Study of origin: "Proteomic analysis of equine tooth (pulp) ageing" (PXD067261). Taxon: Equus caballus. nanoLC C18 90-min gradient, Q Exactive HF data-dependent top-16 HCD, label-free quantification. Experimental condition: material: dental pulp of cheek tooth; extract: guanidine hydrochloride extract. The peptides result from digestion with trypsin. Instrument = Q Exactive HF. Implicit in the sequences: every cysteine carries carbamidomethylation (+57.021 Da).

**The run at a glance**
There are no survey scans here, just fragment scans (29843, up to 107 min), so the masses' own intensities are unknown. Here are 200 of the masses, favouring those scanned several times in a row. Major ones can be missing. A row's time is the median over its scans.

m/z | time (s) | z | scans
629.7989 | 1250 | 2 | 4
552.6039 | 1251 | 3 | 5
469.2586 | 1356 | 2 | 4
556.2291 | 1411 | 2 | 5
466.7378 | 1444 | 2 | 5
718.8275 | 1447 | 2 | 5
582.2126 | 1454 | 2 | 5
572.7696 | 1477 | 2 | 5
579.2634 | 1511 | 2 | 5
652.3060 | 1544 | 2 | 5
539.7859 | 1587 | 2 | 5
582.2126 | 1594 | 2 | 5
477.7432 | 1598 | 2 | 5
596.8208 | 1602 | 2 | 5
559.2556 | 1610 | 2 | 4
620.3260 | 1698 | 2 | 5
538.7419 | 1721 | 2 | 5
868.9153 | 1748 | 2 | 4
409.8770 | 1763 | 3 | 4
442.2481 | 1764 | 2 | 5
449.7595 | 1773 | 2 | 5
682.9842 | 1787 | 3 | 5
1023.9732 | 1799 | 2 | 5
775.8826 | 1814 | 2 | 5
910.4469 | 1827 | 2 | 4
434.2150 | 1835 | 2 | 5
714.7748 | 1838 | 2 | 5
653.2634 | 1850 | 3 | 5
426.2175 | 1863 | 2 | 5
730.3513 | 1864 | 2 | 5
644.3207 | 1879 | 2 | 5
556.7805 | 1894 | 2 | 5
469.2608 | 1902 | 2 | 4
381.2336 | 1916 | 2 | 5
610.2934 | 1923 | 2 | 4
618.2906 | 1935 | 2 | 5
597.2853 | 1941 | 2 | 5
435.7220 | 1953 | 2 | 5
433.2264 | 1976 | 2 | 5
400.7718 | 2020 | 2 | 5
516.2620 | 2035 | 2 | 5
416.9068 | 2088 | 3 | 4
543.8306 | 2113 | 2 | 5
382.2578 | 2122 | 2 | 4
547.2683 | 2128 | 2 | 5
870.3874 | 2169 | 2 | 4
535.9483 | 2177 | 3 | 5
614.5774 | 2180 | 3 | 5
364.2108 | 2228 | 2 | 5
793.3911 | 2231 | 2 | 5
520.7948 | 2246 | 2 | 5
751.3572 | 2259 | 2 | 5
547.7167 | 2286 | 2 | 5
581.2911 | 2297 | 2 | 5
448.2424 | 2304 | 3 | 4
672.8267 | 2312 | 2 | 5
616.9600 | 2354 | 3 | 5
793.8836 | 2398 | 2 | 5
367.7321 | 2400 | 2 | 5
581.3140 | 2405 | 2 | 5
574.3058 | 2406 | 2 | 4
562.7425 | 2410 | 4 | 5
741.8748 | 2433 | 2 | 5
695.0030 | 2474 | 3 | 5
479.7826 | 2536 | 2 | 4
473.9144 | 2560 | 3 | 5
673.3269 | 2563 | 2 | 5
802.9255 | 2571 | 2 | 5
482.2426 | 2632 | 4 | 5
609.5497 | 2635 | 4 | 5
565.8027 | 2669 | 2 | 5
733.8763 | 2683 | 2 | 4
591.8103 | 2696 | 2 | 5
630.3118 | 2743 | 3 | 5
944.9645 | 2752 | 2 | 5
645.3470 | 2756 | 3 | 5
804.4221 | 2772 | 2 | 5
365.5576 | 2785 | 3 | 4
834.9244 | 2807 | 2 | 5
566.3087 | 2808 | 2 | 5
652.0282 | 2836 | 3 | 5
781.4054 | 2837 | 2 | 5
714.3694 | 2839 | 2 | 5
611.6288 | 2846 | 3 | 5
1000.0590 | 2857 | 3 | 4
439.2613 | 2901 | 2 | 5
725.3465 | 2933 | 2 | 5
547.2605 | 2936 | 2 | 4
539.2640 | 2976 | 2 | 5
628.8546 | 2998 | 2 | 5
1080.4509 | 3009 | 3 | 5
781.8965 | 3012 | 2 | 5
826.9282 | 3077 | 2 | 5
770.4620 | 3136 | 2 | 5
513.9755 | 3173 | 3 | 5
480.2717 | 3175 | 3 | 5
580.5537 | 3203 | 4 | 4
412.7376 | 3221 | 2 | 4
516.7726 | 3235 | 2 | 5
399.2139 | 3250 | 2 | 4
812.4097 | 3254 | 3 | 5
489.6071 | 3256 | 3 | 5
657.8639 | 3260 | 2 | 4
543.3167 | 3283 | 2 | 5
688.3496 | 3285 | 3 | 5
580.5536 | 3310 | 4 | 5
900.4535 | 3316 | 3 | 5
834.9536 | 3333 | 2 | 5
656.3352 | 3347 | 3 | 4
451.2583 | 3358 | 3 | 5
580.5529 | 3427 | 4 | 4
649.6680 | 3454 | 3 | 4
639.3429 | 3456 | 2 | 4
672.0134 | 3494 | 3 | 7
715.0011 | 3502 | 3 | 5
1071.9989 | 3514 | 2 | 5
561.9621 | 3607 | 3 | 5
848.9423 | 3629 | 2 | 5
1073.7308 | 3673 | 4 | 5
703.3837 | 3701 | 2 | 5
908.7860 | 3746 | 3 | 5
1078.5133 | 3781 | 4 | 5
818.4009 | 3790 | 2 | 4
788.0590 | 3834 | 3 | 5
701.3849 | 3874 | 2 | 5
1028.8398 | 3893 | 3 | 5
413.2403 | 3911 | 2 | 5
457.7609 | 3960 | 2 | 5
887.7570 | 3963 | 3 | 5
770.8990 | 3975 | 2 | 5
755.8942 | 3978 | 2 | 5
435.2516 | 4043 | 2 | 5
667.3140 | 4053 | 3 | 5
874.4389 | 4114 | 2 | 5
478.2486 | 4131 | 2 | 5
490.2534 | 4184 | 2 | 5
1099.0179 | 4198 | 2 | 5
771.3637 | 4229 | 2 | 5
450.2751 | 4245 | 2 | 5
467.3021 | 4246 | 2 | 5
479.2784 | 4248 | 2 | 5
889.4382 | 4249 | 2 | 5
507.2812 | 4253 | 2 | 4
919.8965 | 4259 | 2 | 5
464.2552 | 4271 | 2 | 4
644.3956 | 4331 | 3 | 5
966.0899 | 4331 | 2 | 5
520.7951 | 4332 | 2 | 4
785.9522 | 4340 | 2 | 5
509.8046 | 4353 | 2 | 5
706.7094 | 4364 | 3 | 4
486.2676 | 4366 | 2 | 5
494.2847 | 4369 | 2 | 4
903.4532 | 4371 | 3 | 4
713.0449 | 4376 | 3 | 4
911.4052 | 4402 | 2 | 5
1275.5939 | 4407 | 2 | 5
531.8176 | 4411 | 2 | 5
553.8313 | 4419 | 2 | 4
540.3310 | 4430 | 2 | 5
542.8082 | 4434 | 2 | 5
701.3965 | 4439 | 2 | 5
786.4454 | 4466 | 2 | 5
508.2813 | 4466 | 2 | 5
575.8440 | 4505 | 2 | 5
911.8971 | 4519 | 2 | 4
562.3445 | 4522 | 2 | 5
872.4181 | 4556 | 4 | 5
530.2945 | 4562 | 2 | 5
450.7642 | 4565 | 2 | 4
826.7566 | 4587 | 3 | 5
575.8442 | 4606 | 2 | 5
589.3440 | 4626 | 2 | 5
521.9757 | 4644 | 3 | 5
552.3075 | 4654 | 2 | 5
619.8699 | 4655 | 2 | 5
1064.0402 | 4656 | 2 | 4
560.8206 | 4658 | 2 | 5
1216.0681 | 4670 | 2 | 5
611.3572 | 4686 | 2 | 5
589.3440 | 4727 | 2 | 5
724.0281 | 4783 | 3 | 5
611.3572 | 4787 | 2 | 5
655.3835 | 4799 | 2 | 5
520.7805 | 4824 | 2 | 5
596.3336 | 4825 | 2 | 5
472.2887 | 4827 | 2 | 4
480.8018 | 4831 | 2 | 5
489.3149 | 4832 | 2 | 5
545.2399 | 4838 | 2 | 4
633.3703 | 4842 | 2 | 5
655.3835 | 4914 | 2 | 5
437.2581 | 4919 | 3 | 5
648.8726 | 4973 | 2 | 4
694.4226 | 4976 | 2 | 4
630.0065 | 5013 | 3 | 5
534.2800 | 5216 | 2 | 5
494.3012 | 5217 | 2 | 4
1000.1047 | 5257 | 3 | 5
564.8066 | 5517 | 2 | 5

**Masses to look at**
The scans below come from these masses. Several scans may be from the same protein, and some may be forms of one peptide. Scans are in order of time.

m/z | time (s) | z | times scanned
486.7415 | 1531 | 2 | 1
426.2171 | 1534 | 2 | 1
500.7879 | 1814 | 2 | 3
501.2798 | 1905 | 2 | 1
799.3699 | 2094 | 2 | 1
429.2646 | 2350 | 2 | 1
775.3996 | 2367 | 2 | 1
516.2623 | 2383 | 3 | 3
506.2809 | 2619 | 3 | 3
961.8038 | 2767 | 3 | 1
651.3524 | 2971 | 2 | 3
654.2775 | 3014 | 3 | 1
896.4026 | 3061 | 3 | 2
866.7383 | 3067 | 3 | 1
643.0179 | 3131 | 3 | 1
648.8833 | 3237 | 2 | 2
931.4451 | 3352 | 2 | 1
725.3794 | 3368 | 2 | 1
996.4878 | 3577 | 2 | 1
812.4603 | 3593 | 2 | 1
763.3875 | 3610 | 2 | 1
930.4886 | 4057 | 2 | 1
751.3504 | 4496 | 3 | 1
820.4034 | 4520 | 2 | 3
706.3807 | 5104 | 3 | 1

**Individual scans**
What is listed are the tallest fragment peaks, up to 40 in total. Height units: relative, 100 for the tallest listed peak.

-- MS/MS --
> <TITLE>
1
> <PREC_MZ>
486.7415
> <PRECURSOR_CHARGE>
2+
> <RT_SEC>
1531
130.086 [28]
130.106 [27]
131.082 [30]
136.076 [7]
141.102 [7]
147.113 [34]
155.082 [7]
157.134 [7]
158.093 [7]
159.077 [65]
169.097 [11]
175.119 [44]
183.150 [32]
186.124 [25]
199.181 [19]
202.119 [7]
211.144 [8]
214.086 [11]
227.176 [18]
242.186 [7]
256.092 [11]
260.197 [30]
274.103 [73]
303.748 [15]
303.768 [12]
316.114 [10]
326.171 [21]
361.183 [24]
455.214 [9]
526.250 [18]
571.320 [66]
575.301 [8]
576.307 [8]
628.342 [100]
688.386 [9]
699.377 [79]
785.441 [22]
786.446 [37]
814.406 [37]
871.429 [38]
Candidate peptides:
* TGDAGPLGER (99%)
Interpreted peaks:
175.119 → y1
361.183 → y3
571.320 → y5
628.342 → y6
699.377 → y7
814.406 → y8
871.429 → y9
159.077 → b2
274.103 → b3
158.093 → y1-NH3
256.092 → b3-H2O
131.082 → a2
155.082 → GP internal
183.150 → PL-CO internal
211.144 → PL internal

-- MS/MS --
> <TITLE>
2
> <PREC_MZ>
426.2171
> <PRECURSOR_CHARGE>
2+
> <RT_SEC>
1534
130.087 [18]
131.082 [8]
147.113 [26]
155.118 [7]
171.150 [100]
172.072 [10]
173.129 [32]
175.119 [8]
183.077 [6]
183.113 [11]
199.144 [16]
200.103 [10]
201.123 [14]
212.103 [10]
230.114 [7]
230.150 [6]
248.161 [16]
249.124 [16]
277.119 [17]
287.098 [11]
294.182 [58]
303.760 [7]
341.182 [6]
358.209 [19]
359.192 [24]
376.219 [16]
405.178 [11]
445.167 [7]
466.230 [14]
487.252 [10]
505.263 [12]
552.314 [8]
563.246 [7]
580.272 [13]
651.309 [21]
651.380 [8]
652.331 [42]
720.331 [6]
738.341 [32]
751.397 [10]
Candidate peptides:
* LSANGDFK (99%)
Interpreted peaks:
147.113 → y1
294.182 → y2
466.230 → y4
580.272 → y5
651.309 → y6
738.341 → y7
201.123 → b2
130.087 → y1-NH3
563.246 → y5-NH3
720.331 → y7-H2O
183.113 → b2-H2O
173.129 → a2
287.098 → NGD internal

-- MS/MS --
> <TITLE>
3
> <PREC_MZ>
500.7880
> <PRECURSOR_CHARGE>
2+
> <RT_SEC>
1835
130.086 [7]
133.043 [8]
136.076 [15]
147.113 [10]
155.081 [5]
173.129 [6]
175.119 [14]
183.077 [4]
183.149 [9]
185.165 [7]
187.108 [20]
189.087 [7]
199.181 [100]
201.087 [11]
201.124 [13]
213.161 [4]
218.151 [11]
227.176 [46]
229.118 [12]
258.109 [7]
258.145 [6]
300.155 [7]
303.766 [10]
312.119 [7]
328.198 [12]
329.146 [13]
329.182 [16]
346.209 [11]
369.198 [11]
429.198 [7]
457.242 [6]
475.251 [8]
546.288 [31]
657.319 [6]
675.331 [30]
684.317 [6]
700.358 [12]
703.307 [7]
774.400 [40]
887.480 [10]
Candidate peptides:
* LLVEAEQAK (99%)
Interpreted peaks:
147.113 → y1
218.151 → y2
346.209 → y3
475.251 → y4
546.288 → y5
675.331 → y6
774.400 → y7
887.480 → y8
227.176 → b2
130.086 → y1-NH3
201.124 → y2-NH3
328.198 → y3-H2O
329.182 → y3-NH3
457.242 → y4-H2O
657.319 → y6-H2O
199.181 → a2
183.077 → EA-H2O internal
185.165 → LV-CO internal
201.087 → EA internal
213.161 → LV internal
229.118 → VE internal
258.109 → EQ internal
300.155 → VEA internal
329.146 → AEQ internal
429.198 → VEAE internal

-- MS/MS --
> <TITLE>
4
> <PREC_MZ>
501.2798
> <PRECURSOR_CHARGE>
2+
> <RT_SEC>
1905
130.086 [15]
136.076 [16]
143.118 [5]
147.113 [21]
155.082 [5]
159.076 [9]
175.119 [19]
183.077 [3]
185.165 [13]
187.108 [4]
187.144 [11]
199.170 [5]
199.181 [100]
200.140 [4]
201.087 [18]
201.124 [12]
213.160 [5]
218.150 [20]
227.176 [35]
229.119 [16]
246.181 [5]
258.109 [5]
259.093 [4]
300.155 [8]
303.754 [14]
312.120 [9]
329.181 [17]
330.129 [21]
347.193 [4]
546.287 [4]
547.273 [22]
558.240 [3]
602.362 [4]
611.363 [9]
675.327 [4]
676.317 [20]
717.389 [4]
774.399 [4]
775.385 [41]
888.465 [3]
Relative to scan 3, the neutral mass is about 0.98 Da heavier. Recurring here: scan 3's b2, y1 and y2. Moved by the same mass: that scan's y3 to 347.193, y5 to 547.273, y6 to 676.317, y7 to 775.385, y8 to 888.465.
Candidate peptides:
* LLVEAEQ(deam)AK (99%)
Interpreted peaks:
147.113 → y1
218.150 → y2
347.193 → y3
547.273 → y5
676.317 → y6
775.385 → y7
888.465 → y8
227.176 → b2
130.086 → y1-NH3
200.140 → y2-H2O
201.124 → y2-NH3
329.181 → y3-H2O
199.181 → a2
183.077 → EA-H2O internal
185.165 → LV-CO internal
201.087 → EA internal
213.160 → LV internal
229.119 → VE internal
259.093 → EQ(deam) internal
300.155 → VEA internal
312.120 → EAE-H2O internal
330.129 → EAE internal

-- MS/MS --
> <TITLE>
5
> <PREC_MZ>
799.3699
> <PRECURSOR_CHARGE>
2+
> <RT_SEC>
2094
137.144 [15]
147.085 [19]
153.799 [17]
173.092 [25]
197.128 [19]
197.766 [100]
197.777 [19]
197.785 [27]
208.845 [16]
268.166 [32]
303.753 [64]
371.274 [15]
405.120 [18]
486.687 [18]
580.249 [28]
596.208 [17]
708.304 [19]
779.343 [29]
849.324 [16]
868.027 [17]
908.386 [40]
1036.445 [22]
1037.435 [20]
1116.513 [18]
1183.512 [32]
Candidate peptides:
* LTAEFQEAQSSACR (90%)
Interpreted peaks:
580.249 → y5
708.304 → y6
779.343 → y7
908.386 → y8
1036.445 → y9
1183.512 → y10
197.128 → b2-H2O
268.166 → b3-H2O

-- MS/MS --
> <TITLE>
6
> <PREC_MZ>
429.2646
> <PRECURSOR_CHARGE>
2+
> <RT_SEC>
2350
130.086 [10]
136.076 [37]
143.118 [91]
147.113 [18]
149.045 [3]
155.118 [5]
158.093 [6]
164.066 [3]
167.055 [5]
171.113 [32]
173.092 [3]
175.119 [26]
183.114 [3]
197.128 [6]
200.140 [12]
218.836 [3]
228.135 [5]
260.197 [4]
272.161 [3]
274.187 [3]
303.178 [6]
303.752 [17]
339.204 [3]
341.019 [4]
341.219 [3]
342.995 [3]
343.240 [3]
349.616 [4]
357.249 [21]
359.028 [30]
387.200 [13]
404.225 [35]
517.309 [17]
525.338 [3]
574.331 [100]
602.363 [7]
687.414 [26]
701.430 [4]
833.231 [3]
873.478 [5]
Candidate peptides:
* AVLGLTQR (99%)
Interpreted peaks:
175.119 → y1
303.178 → y2
404.225 → y3
517.309 → y4
574.331 → y5
687.414 → y6
171.113 → b2
341.219 → b4
158.093 → y1-NH3
387.200 → y3-NH3
143.118 → a2
272.161 → GLT internal

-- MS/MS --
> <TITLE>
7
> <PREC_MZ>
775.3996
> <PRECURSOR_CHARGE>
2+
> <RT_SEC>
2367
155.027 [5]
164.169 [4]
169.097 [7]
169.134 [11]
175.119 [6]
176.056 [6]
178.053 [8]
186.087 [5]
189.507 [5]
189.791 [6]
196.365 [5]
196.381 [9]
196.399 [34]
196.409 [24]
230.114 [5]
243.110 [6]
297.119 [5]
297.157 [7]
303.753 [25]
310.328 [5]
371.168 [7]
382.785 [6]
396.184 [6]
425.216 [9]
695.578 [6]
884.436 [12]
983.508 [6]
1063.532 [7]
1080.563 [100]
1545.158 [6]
Candidate peptides:
* GGQAGVPVGPGLCPQR (90%)
Interpreted peaks:
175.119 → y1
884.436 → y8
983.508 → y9
1080.563 → y10
243.110 → b3
371.168 → b5
1063.532 → y10-NH3
297.119 → b4-NH3
186.087 → GQ internal

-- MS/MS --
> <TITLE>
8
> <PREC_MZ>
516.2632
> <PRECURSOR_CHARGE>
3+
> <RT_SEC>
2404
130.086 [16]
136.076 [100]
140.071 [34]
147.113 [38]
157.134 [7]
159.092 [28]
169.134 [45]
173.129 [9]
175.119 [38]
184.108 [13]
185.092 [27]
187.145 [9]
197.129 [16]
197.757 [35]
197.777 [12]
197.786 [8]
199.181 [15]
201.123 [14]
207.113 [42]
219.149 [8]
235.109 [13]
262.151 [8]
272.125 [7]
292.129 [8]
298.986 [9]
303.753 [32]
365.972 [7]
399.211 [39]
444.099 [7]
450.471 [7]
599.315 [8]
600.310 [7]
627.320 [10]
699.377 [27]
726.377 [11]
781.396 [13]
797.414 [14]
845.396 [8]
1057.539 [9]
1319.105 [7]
Candidate peptides: no peptide assigned

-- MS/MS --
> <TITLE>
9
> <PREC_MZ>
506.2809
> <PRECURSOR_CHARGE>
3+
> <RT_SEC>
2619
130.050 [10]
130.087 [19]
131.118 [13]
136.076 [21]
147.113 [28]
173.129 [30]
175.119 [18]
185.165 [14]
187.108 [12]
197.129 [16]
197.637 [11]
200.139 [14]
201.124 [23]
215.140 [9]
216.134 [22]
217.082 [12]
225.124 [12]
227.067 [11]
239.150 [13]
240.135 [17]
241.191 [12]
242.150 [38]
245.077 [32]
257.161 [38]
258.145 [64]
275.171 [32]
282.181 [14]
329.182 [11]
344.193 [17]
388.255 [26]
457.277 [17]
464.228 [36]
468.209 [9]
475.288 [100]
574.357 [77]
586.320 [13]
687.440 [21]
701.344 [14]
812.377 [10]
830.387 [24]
Candidate peptides:
* SKQLEDELVSLQK (99%)
Interpreted peaks:
147.113 → y1
275.171 → y2
388.255 → y3
475.288 → y4
574.357 → y5
687.440 → y6
216.134 → b2
344.193 → b3
457.277 → b4
586.320 → b5
701.344 → b6
830.387 → b7
130.087 → y1-NH3
257.161 → y2-H2O
258.145 → y2-NH3
812.377 → b7-H2O
173.129 → SL-CO internal
187.108 → VS internal
201.124 → SL internal
217.082 → ED-CO internal
227.067 → ED-H2O internal
242.150 → QL internal
245.077 → ED internal
329.182 → SLQ internal

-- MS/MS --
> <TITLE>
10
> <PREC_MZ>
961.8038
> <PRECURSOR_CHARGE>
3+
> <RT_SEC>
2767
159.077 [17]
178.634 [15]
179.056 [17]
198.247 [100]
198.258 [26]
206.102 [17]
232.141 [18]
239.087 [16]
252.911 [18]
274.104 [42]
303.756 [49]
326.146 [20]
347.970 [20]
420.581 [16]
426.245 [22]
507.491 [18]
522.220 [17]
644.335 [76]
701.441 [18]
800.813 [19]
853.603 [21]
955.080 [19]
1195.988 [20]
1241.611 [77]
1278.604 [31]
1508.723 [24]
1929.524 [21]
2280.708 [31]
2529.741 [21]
Candidate peptides:
* TGDAGPLGERGPP(ox)GPP(ox)GPP(ox)GEQGLP(ox)GLEGR (30%)
Interpreted peaks:
232.141 → y2
644.335 → y6
1241.611 → y12
1508.723 → y15
159.077 → b2
274.104 → b3
1278.604 → b14

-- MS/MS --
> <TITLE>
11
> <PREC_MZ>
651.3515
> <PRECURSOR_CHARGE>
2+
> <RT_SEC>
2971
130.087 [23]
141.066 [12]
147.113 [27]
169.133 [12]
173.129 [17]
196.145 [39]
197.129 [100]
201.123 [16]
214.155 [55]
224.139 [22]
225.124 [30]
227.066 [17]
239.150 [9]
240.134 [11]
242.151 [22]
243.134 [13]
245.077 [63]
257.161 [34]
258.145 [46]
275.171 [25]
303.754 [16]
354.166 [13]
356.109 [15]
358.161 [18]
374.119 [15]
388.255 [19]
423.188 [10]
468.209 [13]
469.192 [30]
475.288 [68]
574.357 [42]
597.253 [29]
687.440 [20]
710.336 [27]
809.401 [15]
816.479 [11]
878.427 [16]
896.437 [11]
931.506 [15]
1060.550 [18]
Against scan 9, this peptide measures about 215.13 Da lighter. Shared peaks include scan 9's y1, y2, y3, y4, y5 and y6. Moved by the same mass: that scan's b4 to 242.151 (b2 here).
Candidate peptides:
* QLEDELVSLQK (99%)
Interpreted peaks:
147.113 → y1
275.171 → y2
388.255 → y3
475.288 → y4
574.357 → y5
687.440 → y6
816.479 → y7
931.506 → y8
1060.550 → y9
242.151 → b2
130.087 → y1-NH3
257.161 → y2-H2O
258.145 → y2-NH3
224.139 → b2-H2O
225.124 → b2-NH3
354.166 → b3-NH3
468.209 → b4-H2O
469.192 → b4-NH3
597.253 → b5-H2O
710.336 → b6-H2O
809.401 → b7-H2O
896.437 → b8-H2O
214.155 → a2
173.129 → SL-CO internal
201.123 → SL internal
227.066 → ED-H2O internal
243.134 → LE internal
245.077 → ED internal
356.109 → EDE-H2O internal
358.161 → LED internal
374.119 → EDE internal

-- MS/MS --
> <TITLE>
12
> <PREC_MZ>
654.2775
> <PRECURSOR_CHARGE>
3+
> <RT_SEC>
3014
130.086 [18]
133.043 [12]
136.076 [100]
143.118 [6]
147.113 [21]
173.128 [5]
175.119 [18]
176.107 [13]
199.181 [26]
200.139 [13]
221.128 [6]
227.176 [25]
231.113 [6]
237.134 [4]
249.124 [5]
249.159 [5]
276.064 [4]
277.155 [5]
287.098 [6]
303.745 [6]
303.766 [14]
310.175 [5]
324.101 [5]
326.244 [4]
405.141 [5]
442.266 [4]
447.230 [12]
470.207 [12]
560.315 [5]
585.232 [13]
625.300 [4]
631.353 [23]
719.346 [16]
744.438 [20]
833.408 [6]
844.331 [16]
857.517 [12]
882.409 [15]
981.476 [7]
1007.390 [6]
Candidate peptides:
* FTAVEDQYYCVDCYK (99%)
Interpreted peaks:
147.113 → y1
310.175 → y2
470.207 → y3
585.232 → y4
844.331 → y6
1007.390 → y7
249.124 → b2
130.086 → y1-NH3
231.113 → b2-H2O
221.128 → a2
276.064 → DC internal
324.101 → YC internal
133.043 → immonium C(cam)
136.076 → immonium Y

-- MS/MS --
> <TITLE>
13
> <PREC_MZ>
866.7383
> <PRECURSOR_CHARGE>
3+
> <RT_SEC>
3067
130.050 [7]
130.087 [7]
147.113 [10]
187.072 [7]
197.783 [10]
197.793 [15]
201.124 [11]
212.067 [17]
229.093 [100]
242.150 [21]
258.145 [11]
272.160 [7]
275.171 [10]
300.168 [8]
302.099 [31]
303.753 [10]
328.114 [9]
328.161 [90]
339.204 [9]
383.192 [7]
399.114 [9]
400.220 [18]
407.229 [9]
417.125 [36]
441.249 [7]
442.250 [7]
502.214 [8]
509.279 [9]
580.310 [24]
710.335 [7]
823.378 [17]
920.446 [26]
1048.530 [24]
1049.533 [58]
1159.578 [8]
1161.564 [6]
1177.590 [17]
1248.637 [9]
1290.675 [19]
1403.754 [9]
Candidate peptides:
* DGEDLTQDTEFVATRPAGDGTFQK (90%)
Interpreted peaks:
147.113 → y1
275.171 → y2
580.310 → y5
920.446 → y9
1177.590 → y11
1248.637 → y12
302.099 → b3
417.125 → b4
130.087 → y1-NH3
258.145 → y2-NH3
1159.578 → y11-H2O
399.114 → b4-H2O
272.160 → VAT internal
Further peaks fit a co-eluting peptide: NNVILQPLQSDTPYK/2 at m/z 865.46, with b2 229.093, b3 328.161, y3 407.229, b4 441.249, y6 710.335, y9 1048.530

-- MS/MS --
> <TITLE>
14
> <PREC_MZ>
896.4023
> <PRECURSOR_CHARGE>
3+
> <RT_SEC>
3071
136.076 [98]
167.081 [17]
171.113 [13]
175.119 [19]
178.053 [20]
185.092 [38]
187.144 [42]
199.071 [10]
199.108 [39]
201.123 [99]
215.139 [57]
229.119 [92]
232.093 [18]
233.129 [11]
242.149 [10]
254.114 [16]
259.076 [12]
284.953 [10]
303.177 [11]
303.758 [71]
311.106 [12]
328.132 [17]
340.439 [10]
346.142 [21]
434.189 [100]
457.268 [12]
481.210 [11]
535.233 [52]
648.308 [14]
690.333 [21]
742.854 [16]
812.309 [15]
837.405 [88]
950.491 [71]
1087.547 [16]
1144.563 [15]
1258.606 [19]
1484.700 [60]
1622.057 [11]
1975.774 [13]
Candidate peptides:
* VEYPTM(ox)YSTDPENGHLFNCIQR (90%)
Interpreted peaks:
175.119 → y1
303.177 → y2
690.333 → y5
837.405 → y6
950.491 → y7
1087.547 → y8
1144.563 → y9
1258.606 → y10
1484.700 → y12
742.854 → y12++
229.119 → b2
201.123 → a2
171.113 → PT-CO internal
199.108 → PT internal
242.149 → IQ internal
311.106 → M(ox)Y internal
328.132 → PTM(ox)-H2O internal
346.142 → PTM(ox) internal
535.233 → LFNC internal
648.308 → PENGHL internal
136.076 → immonium Y

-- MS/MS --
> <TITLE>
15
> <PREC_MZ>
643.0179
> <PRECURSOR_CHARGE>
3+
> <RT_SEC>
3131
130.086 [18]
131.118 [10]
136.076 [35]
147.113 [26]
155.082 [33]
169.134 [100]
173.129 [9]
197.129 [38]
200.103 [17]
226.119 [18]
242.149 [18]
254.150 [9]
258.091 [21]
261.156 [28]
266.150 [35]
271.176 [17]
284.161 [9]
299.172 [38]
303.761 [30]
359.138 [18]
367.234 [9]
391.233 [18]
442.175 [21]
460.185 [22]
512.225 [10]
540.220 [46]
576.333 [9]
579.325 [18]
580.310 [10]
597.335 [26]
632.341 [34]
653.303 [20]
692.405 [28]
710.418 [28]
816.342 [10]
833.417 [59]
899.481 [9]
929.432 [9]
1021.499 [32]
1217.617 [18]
Candidate peptides:
* QAVLGAGLPVSTPCTTINK (99%)
Interpreted peaks:
147.113 → y1
261.156 → y2
576.333 → y5
833.417 → y7
1021.499 → y9
1217.617 → y11
200.103 → b2
299.172 → b3
597.335 → b7
710.418 → b8
130.086 → y1-NH3
579.325 → b7-H2O
580.310 → b7-NH3
692.405 → b8-H2O
271.176 → a3
242.149 → LGA internal
266.150 → PVS-H2O internal
284.161 → PVS internal
359.138 → TPC internal
367.234 → GLPV internal
460.185 → TPCT internal

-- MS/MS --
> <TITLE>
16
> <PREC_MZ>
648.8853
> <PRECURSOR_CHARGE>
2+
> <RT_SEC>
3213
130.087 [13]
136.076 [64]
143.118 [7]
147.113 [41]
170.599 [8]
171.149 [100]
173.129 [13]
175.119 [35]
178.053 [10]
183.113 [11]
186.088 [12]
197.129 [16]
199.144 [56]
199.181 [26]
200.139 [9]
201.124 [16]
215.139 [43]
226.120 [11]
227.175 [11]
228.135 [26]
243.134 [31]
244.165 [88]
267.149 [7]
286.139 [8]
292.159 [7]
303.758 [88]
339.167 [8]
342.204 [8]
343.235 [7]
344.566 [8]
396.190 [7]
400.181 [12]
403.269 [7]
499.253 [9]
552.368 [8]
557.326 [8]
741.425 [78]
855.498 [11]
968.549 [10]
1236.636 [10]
Candidate peptides:
* VVLELNADVVPK at M+1 (99%)
Interpreted peaks:
147.113 → y1
244.165 → y2
343.235 → y3
557.326 → y5
855.498 → y8
199.144 → b2
130.087 → y1-NH3
171.149 → a2
286.139 → ADV internal
342.204 → VLE internal
400.181 → NADV internal

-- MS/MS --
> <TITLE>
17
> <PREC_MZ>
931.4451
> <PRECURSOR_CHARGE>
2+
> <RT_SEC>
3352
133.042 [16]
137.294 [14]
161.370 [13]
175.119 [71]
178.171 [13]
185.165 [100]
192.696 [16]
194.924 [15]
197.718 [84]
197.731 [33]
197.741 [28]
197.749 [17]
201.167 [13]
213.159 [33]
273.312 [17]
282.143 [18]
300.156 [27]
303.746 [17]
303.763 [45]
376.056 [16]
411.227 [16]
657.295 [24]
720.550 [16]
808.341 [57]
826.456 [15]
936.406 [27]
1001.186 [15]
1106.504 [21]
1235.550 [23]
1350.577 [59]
Candidate peptides:
* VIEGLDEGLQGMCVGER (90%)
Interpreted peaks:
175.119 → y1
808.341 → y7
936.406 → y8
1106.504 → y10
1235.550 → y11
1350.577 → y12
213.159 → b2
185.165 → a2
282.143 → IEG-H2O internal
300.156 → IEG internal
133.042 → immonium C(cam)

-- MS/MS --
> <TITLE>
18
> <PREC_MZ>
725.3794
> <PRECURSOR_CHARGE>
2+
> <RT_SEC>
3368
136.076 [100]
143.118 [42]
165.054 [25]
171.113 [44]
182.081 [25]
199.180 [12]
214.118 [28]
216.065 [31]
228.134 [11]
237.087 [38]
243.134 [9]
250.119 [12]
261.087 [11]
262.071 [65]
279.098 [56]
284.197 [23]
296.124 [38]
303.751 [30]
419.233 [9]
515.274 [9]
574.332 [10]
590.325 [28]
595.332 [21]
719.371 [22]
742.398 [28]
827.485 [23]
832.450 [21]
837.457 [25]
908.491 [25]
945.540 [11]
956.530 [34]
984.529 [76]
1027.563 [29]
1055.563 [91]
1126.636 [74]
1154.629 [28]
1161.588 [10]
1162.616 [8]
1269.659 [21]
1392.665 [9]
Candidate peptides:
* FPNRLNLEAVNY (99%)
Interpreted peaks:
182.081 → y1
296.124 → y2
515.274 → b4
742.398 → b6
984.529 → b8
1055.563 → b9
1154.629 → b10
279.098 → y2-NH3
956.530 → a8
1027.563 → a9
1126.636 → a10
595.332 → PNRLN internal
136.076 → immonium Y

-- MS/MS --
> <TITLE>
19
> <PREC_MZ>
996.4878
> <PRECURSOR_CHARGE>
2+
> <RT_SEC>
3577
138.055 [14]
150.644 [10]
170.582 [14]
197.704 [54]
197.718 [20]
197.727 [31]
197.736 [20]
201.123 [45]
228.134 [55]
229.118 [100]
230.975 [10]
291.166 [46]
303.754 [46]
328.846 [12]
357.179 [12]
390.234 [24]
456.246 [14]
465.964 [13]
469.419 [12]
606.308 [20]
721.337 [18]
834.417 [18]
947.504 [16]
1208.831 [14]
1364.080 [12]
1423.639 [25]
Candidate peptides:
* VELNISCDNLLDTDVGSK (99%)
Interpreted peaks:
291.166 → y3
390.234 → y4
606.308 → y6
721.337 → y7
834.417 → y8
947.504 → y9
1423.639 → y13
229.118 → b2
456.246 → b4
201.123 → a2
228.134 → LN internal
357.179 → ELN internal

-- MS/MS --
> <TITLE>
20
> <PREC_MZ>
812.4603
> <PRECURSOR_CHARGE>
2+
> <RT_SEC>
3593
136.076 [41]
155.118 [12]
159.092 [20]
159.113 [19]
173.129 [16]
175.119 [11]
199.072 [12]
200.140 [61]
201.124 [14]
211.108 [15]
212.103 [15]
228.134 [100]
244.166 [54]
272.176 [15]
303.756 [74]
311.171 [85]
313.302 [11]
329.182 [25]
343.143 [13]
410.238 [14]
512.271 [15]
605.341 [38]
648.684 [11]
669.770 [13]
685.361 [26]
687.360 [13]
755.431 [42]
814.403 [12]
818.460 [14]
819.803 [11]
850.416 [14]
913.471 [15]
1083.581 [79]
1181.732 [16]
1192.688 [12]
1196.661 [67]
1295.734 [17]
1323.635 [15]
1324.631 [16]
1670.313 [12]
Candidate peptides:
* VQTVLGLVEPNELGR (99%)
Interpreted peaks:
175.119 → y1
685.361 → y6
814.403 → y7
913.471 → y8
1083.581 → y10
1196.661 → y11
1295.734 → y12
228.134 → b2
329.182 → b3
211.108 → b2-NH3
311.171 → b3-H2O
410.238 → b4-H2O
200.140 → a2
173.129 → TV-CO internal
201.124 → TV internal
212.103 → PN internal

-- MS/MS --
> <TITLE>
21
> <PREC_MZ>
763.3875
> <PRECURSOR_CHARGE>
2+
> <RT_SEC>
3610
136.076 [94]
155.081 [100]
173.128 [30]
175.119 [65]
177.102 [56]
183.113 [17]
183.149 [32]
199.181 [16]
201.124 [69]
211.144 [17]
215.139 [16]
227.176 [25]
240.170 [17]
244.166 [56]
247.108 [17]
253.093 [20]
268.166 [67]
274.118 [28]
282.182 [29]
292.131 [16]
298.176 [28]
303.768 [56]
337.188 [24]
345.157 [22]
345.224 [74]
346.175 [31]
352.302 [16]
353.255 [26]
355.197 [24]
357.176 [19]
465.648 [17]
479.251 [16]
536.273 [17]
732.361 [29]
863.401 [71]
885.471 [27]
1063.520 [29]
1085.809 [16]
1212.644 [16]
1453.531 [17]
Candidate peptides:
* ISVYSIMGGSADGLR (90%)
Interpreted peaks:
175.119 → y1
345.224 → y3
732.361 → y8
863.401 → y9
1063.520 → y11
201.124 → b2
183.113 → b2-H2O
282.182 → b3-H2O
173.128 → a2
357.176 → ADGL internal
136.076 → immonium Y

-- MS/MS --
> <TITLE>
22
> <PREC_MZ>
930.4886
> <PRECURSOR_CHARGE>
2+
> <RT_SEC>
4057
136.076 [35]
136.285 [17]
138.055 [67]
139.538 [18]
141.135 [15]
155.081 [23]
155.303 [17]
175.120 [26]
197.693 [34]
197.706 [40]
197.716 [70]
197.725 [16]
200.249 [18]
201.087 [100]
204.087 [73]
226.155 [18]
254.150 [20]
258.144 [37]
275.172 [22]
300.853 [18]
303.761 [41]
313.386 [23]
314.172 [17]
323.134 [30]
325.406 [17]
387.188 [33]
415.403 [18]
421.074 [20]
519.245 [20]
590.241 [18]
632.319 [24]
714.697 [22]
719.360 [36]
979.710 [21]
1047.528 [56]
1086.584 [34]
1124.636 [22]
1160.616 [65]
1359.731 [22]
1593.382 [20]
Candidate peptides:
* AELGTDLLSQLSLEDQK (99%)
Interpreted peaks:
275.172 → y2
519.245 → y4
632.319 → y5
719.360 → y6
1047.528 → y9
1160.616 → y10
201.087 → b2
314.172 → b3
258.144 → y2-NH3
387.188 → LGTD internal

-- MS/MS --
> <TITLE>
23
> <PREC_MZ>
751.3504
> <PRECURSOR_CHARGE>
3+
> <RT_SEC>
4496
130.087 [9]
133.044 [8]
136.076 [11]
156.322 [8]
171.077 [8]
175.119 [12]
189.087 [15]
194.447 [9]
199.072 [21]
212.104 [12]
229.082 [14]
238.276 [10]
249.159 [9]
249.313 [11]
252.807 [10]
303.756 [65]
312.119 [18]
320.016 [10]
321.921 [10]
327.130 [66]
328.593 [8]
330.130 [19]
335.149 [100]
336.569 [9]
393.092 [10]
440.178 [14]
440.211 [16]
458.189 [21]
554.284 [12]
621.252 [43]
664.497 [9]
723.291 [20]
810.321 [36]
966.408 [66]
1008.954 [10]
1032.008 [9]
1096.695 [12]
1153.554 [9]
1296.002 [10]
Candidate peptides:
* (ac)-ADTQYILPNDIGVSCLDCR (99%)
Interpreted peaks:
175.119 → y1
335.149 → y2
723.291 → y5
810.321 → y6
966.408 → y8
229.082 → b2
330.130 → b3
458.189 → b4
621.252 → b5
312.119 → b3-H2O
440.178 → b4-H2O
212.104 → PN internal
327.130 → PND internal
440.211 → LPND internal
133.044 → immonium C(cam)
136.076 → immonium Y

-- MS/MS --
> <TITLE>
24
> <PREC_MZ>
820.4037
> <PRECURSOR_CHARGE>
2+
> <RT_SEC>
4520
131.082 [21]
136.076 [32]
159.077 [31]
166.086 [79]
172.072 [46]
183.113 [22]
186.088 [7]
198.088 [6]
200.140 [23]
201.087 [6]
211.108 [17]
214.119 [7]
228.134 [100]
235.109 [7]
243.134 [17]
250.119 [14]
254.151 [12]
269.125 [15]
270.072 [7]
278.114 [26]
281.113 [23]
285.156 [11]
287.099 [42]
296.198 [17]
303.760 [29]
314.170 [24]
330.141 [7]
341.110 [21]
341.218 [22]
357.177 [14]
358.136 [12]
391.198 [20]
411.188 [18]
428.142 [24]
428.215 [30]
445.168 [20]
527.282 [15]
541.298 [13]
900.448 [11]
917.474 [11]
Candidate peptides:
* LNLEAVNYLSANGDF (90%)
Interpreted peaks:
166.086 → y1
281.113 → y2
228.134 → b2
341.218 → b3
541.298 → b5
917.474 → b8
211.108 → b2-NH3
900.448 → b8-NH3
200.140 → a2
285.156 → AVN internal
287.099 → NGD internal
314.170 → LEA internal
330.141 → SANG internal
357.177 → NLE internal
358.136 → ANGD internal
391.198 → NYL internal
428.215 → NLEA internal
136.076 → immonium Y

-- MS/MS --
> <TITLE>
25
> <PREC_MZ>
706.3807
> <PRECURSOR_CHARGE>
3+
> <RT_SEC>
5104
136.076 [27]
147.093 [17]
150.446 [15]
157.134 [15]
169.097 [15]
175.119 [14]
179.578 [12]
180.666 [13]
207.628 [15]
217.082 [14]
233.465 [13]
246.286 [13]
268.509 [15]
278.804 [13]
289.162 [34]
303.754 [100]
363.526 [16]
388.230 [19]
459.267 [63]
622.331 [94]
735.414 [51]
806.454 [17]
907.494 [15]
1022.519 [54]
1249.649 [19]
Candidate peptides:
* TDSPALVALGAVDTALYAVGGR (99%)
Interpreted peaks:
175.119 → y1
289.162 → y3
388.230 → y4
459.267 → y5
622.331 → y6
735.414 → y7
806.454 → y8
907.494 → y9
1022.519 → y10
1249.649 → y13
217.082 → b2
169.097 → PA internal
136.076 → immonium Y

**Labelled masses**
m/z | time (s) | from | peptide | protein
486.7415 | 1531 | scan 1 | TGDAGPLGER | COL5A3
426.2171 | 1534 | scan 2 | LSANGDFK | Galectin (A0A9L0RP68)
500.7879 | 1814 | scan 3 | LLVEAEQAK | HAPLN1
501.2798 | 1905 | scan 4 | LLVEAEQ(deam)AK | HAPLN1
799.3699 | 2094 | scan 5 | LTAEFQEAQSSACR | RRBP1
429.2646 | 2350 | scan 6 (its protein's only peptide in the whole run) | AVLGLTQR | PALB2 (rests on one peptide)
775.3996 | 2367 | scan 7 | GGQAGVPVGPGLCPQR | COL5A3
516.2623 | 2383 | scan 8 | unlabelled | -
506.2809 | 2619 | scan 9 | SKQLEDELVSLQK | a variant or close relative of TPM3
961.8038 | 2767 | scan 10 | TGDAGPLGERGPP(ox)GPP(ox)GPP(ox)GEQGLP(ox)GLEGR (only a guess) | COL5A3, if the peptide is right
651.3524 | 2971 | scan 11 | QLEDELVSLQK | a variant or close relative of TPM3
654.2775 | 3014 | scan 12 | FTAVEDQYYCVDCYK | FHL1
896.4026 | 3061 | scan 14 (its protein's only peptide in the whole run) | VEYPTM(ox)YSTDPENGHLFNCIQR | MGST3 (rests on one peptide)
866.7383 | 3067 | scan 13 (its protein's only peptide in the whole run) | DGEDLTQDTEFVATRPAGDGTFQK | Eqca-1 (rests on one peptide)
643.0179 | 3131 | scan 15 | QAVLGAGLPVSTPCTTINK | ACAT1
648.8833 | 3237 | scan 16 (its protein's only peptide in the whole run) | VVLELNADVVPK at M+1 | PPIF (rests on one peptide)
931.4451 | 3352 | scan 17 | VIEGLDEGLQGMCVGER | FKBP10
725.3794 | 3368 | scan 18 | FPNRLNLEAVNY | Galectin (A0A9L0RP68)
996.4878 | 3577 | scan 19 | VELNISCDNLLDTDVGSK | CPNE3
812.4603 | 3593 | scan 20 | VQTVLGLVEPNELGR | PTER
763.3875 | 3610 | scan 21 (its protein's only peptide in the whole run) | ISVYSIMGGSADGLR | SEC31A (rests on one peptide)
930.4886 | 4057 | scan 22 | AELGTDLLSQLSLEDQK | SMC3
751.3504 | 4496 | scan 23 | (ac)-ADTQYILPNDIGVSCLDCR | DPP3
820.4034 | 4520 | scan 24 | LNLEAVNYLSANGDF | Galectin (A0A9L0RP68)
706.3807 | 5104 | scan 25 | TDSPALVALGAVDTALYAVGGR | C4a anaphylatoxin (A0A9L0R7H5)

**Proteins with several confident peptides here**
- Scans 1 and 7: 2 peptides of Collagen type V alpha 3 chain (COL5A3, A0A9L0S3F4). These scans cover residues 43-58 and 927-936 of its 1746 residues. Scan 10 may belong here too.
- Scans 2, 18 and 24: 3 peptides of Galectin (A0A9L0RP68). These scans cover residues 109-128 of its 149 residues.
- Scans 9 and 11: 2 peptides of Nucleoporin 210 like (TPM3, A0A5F5PGV6) or of its close relatives.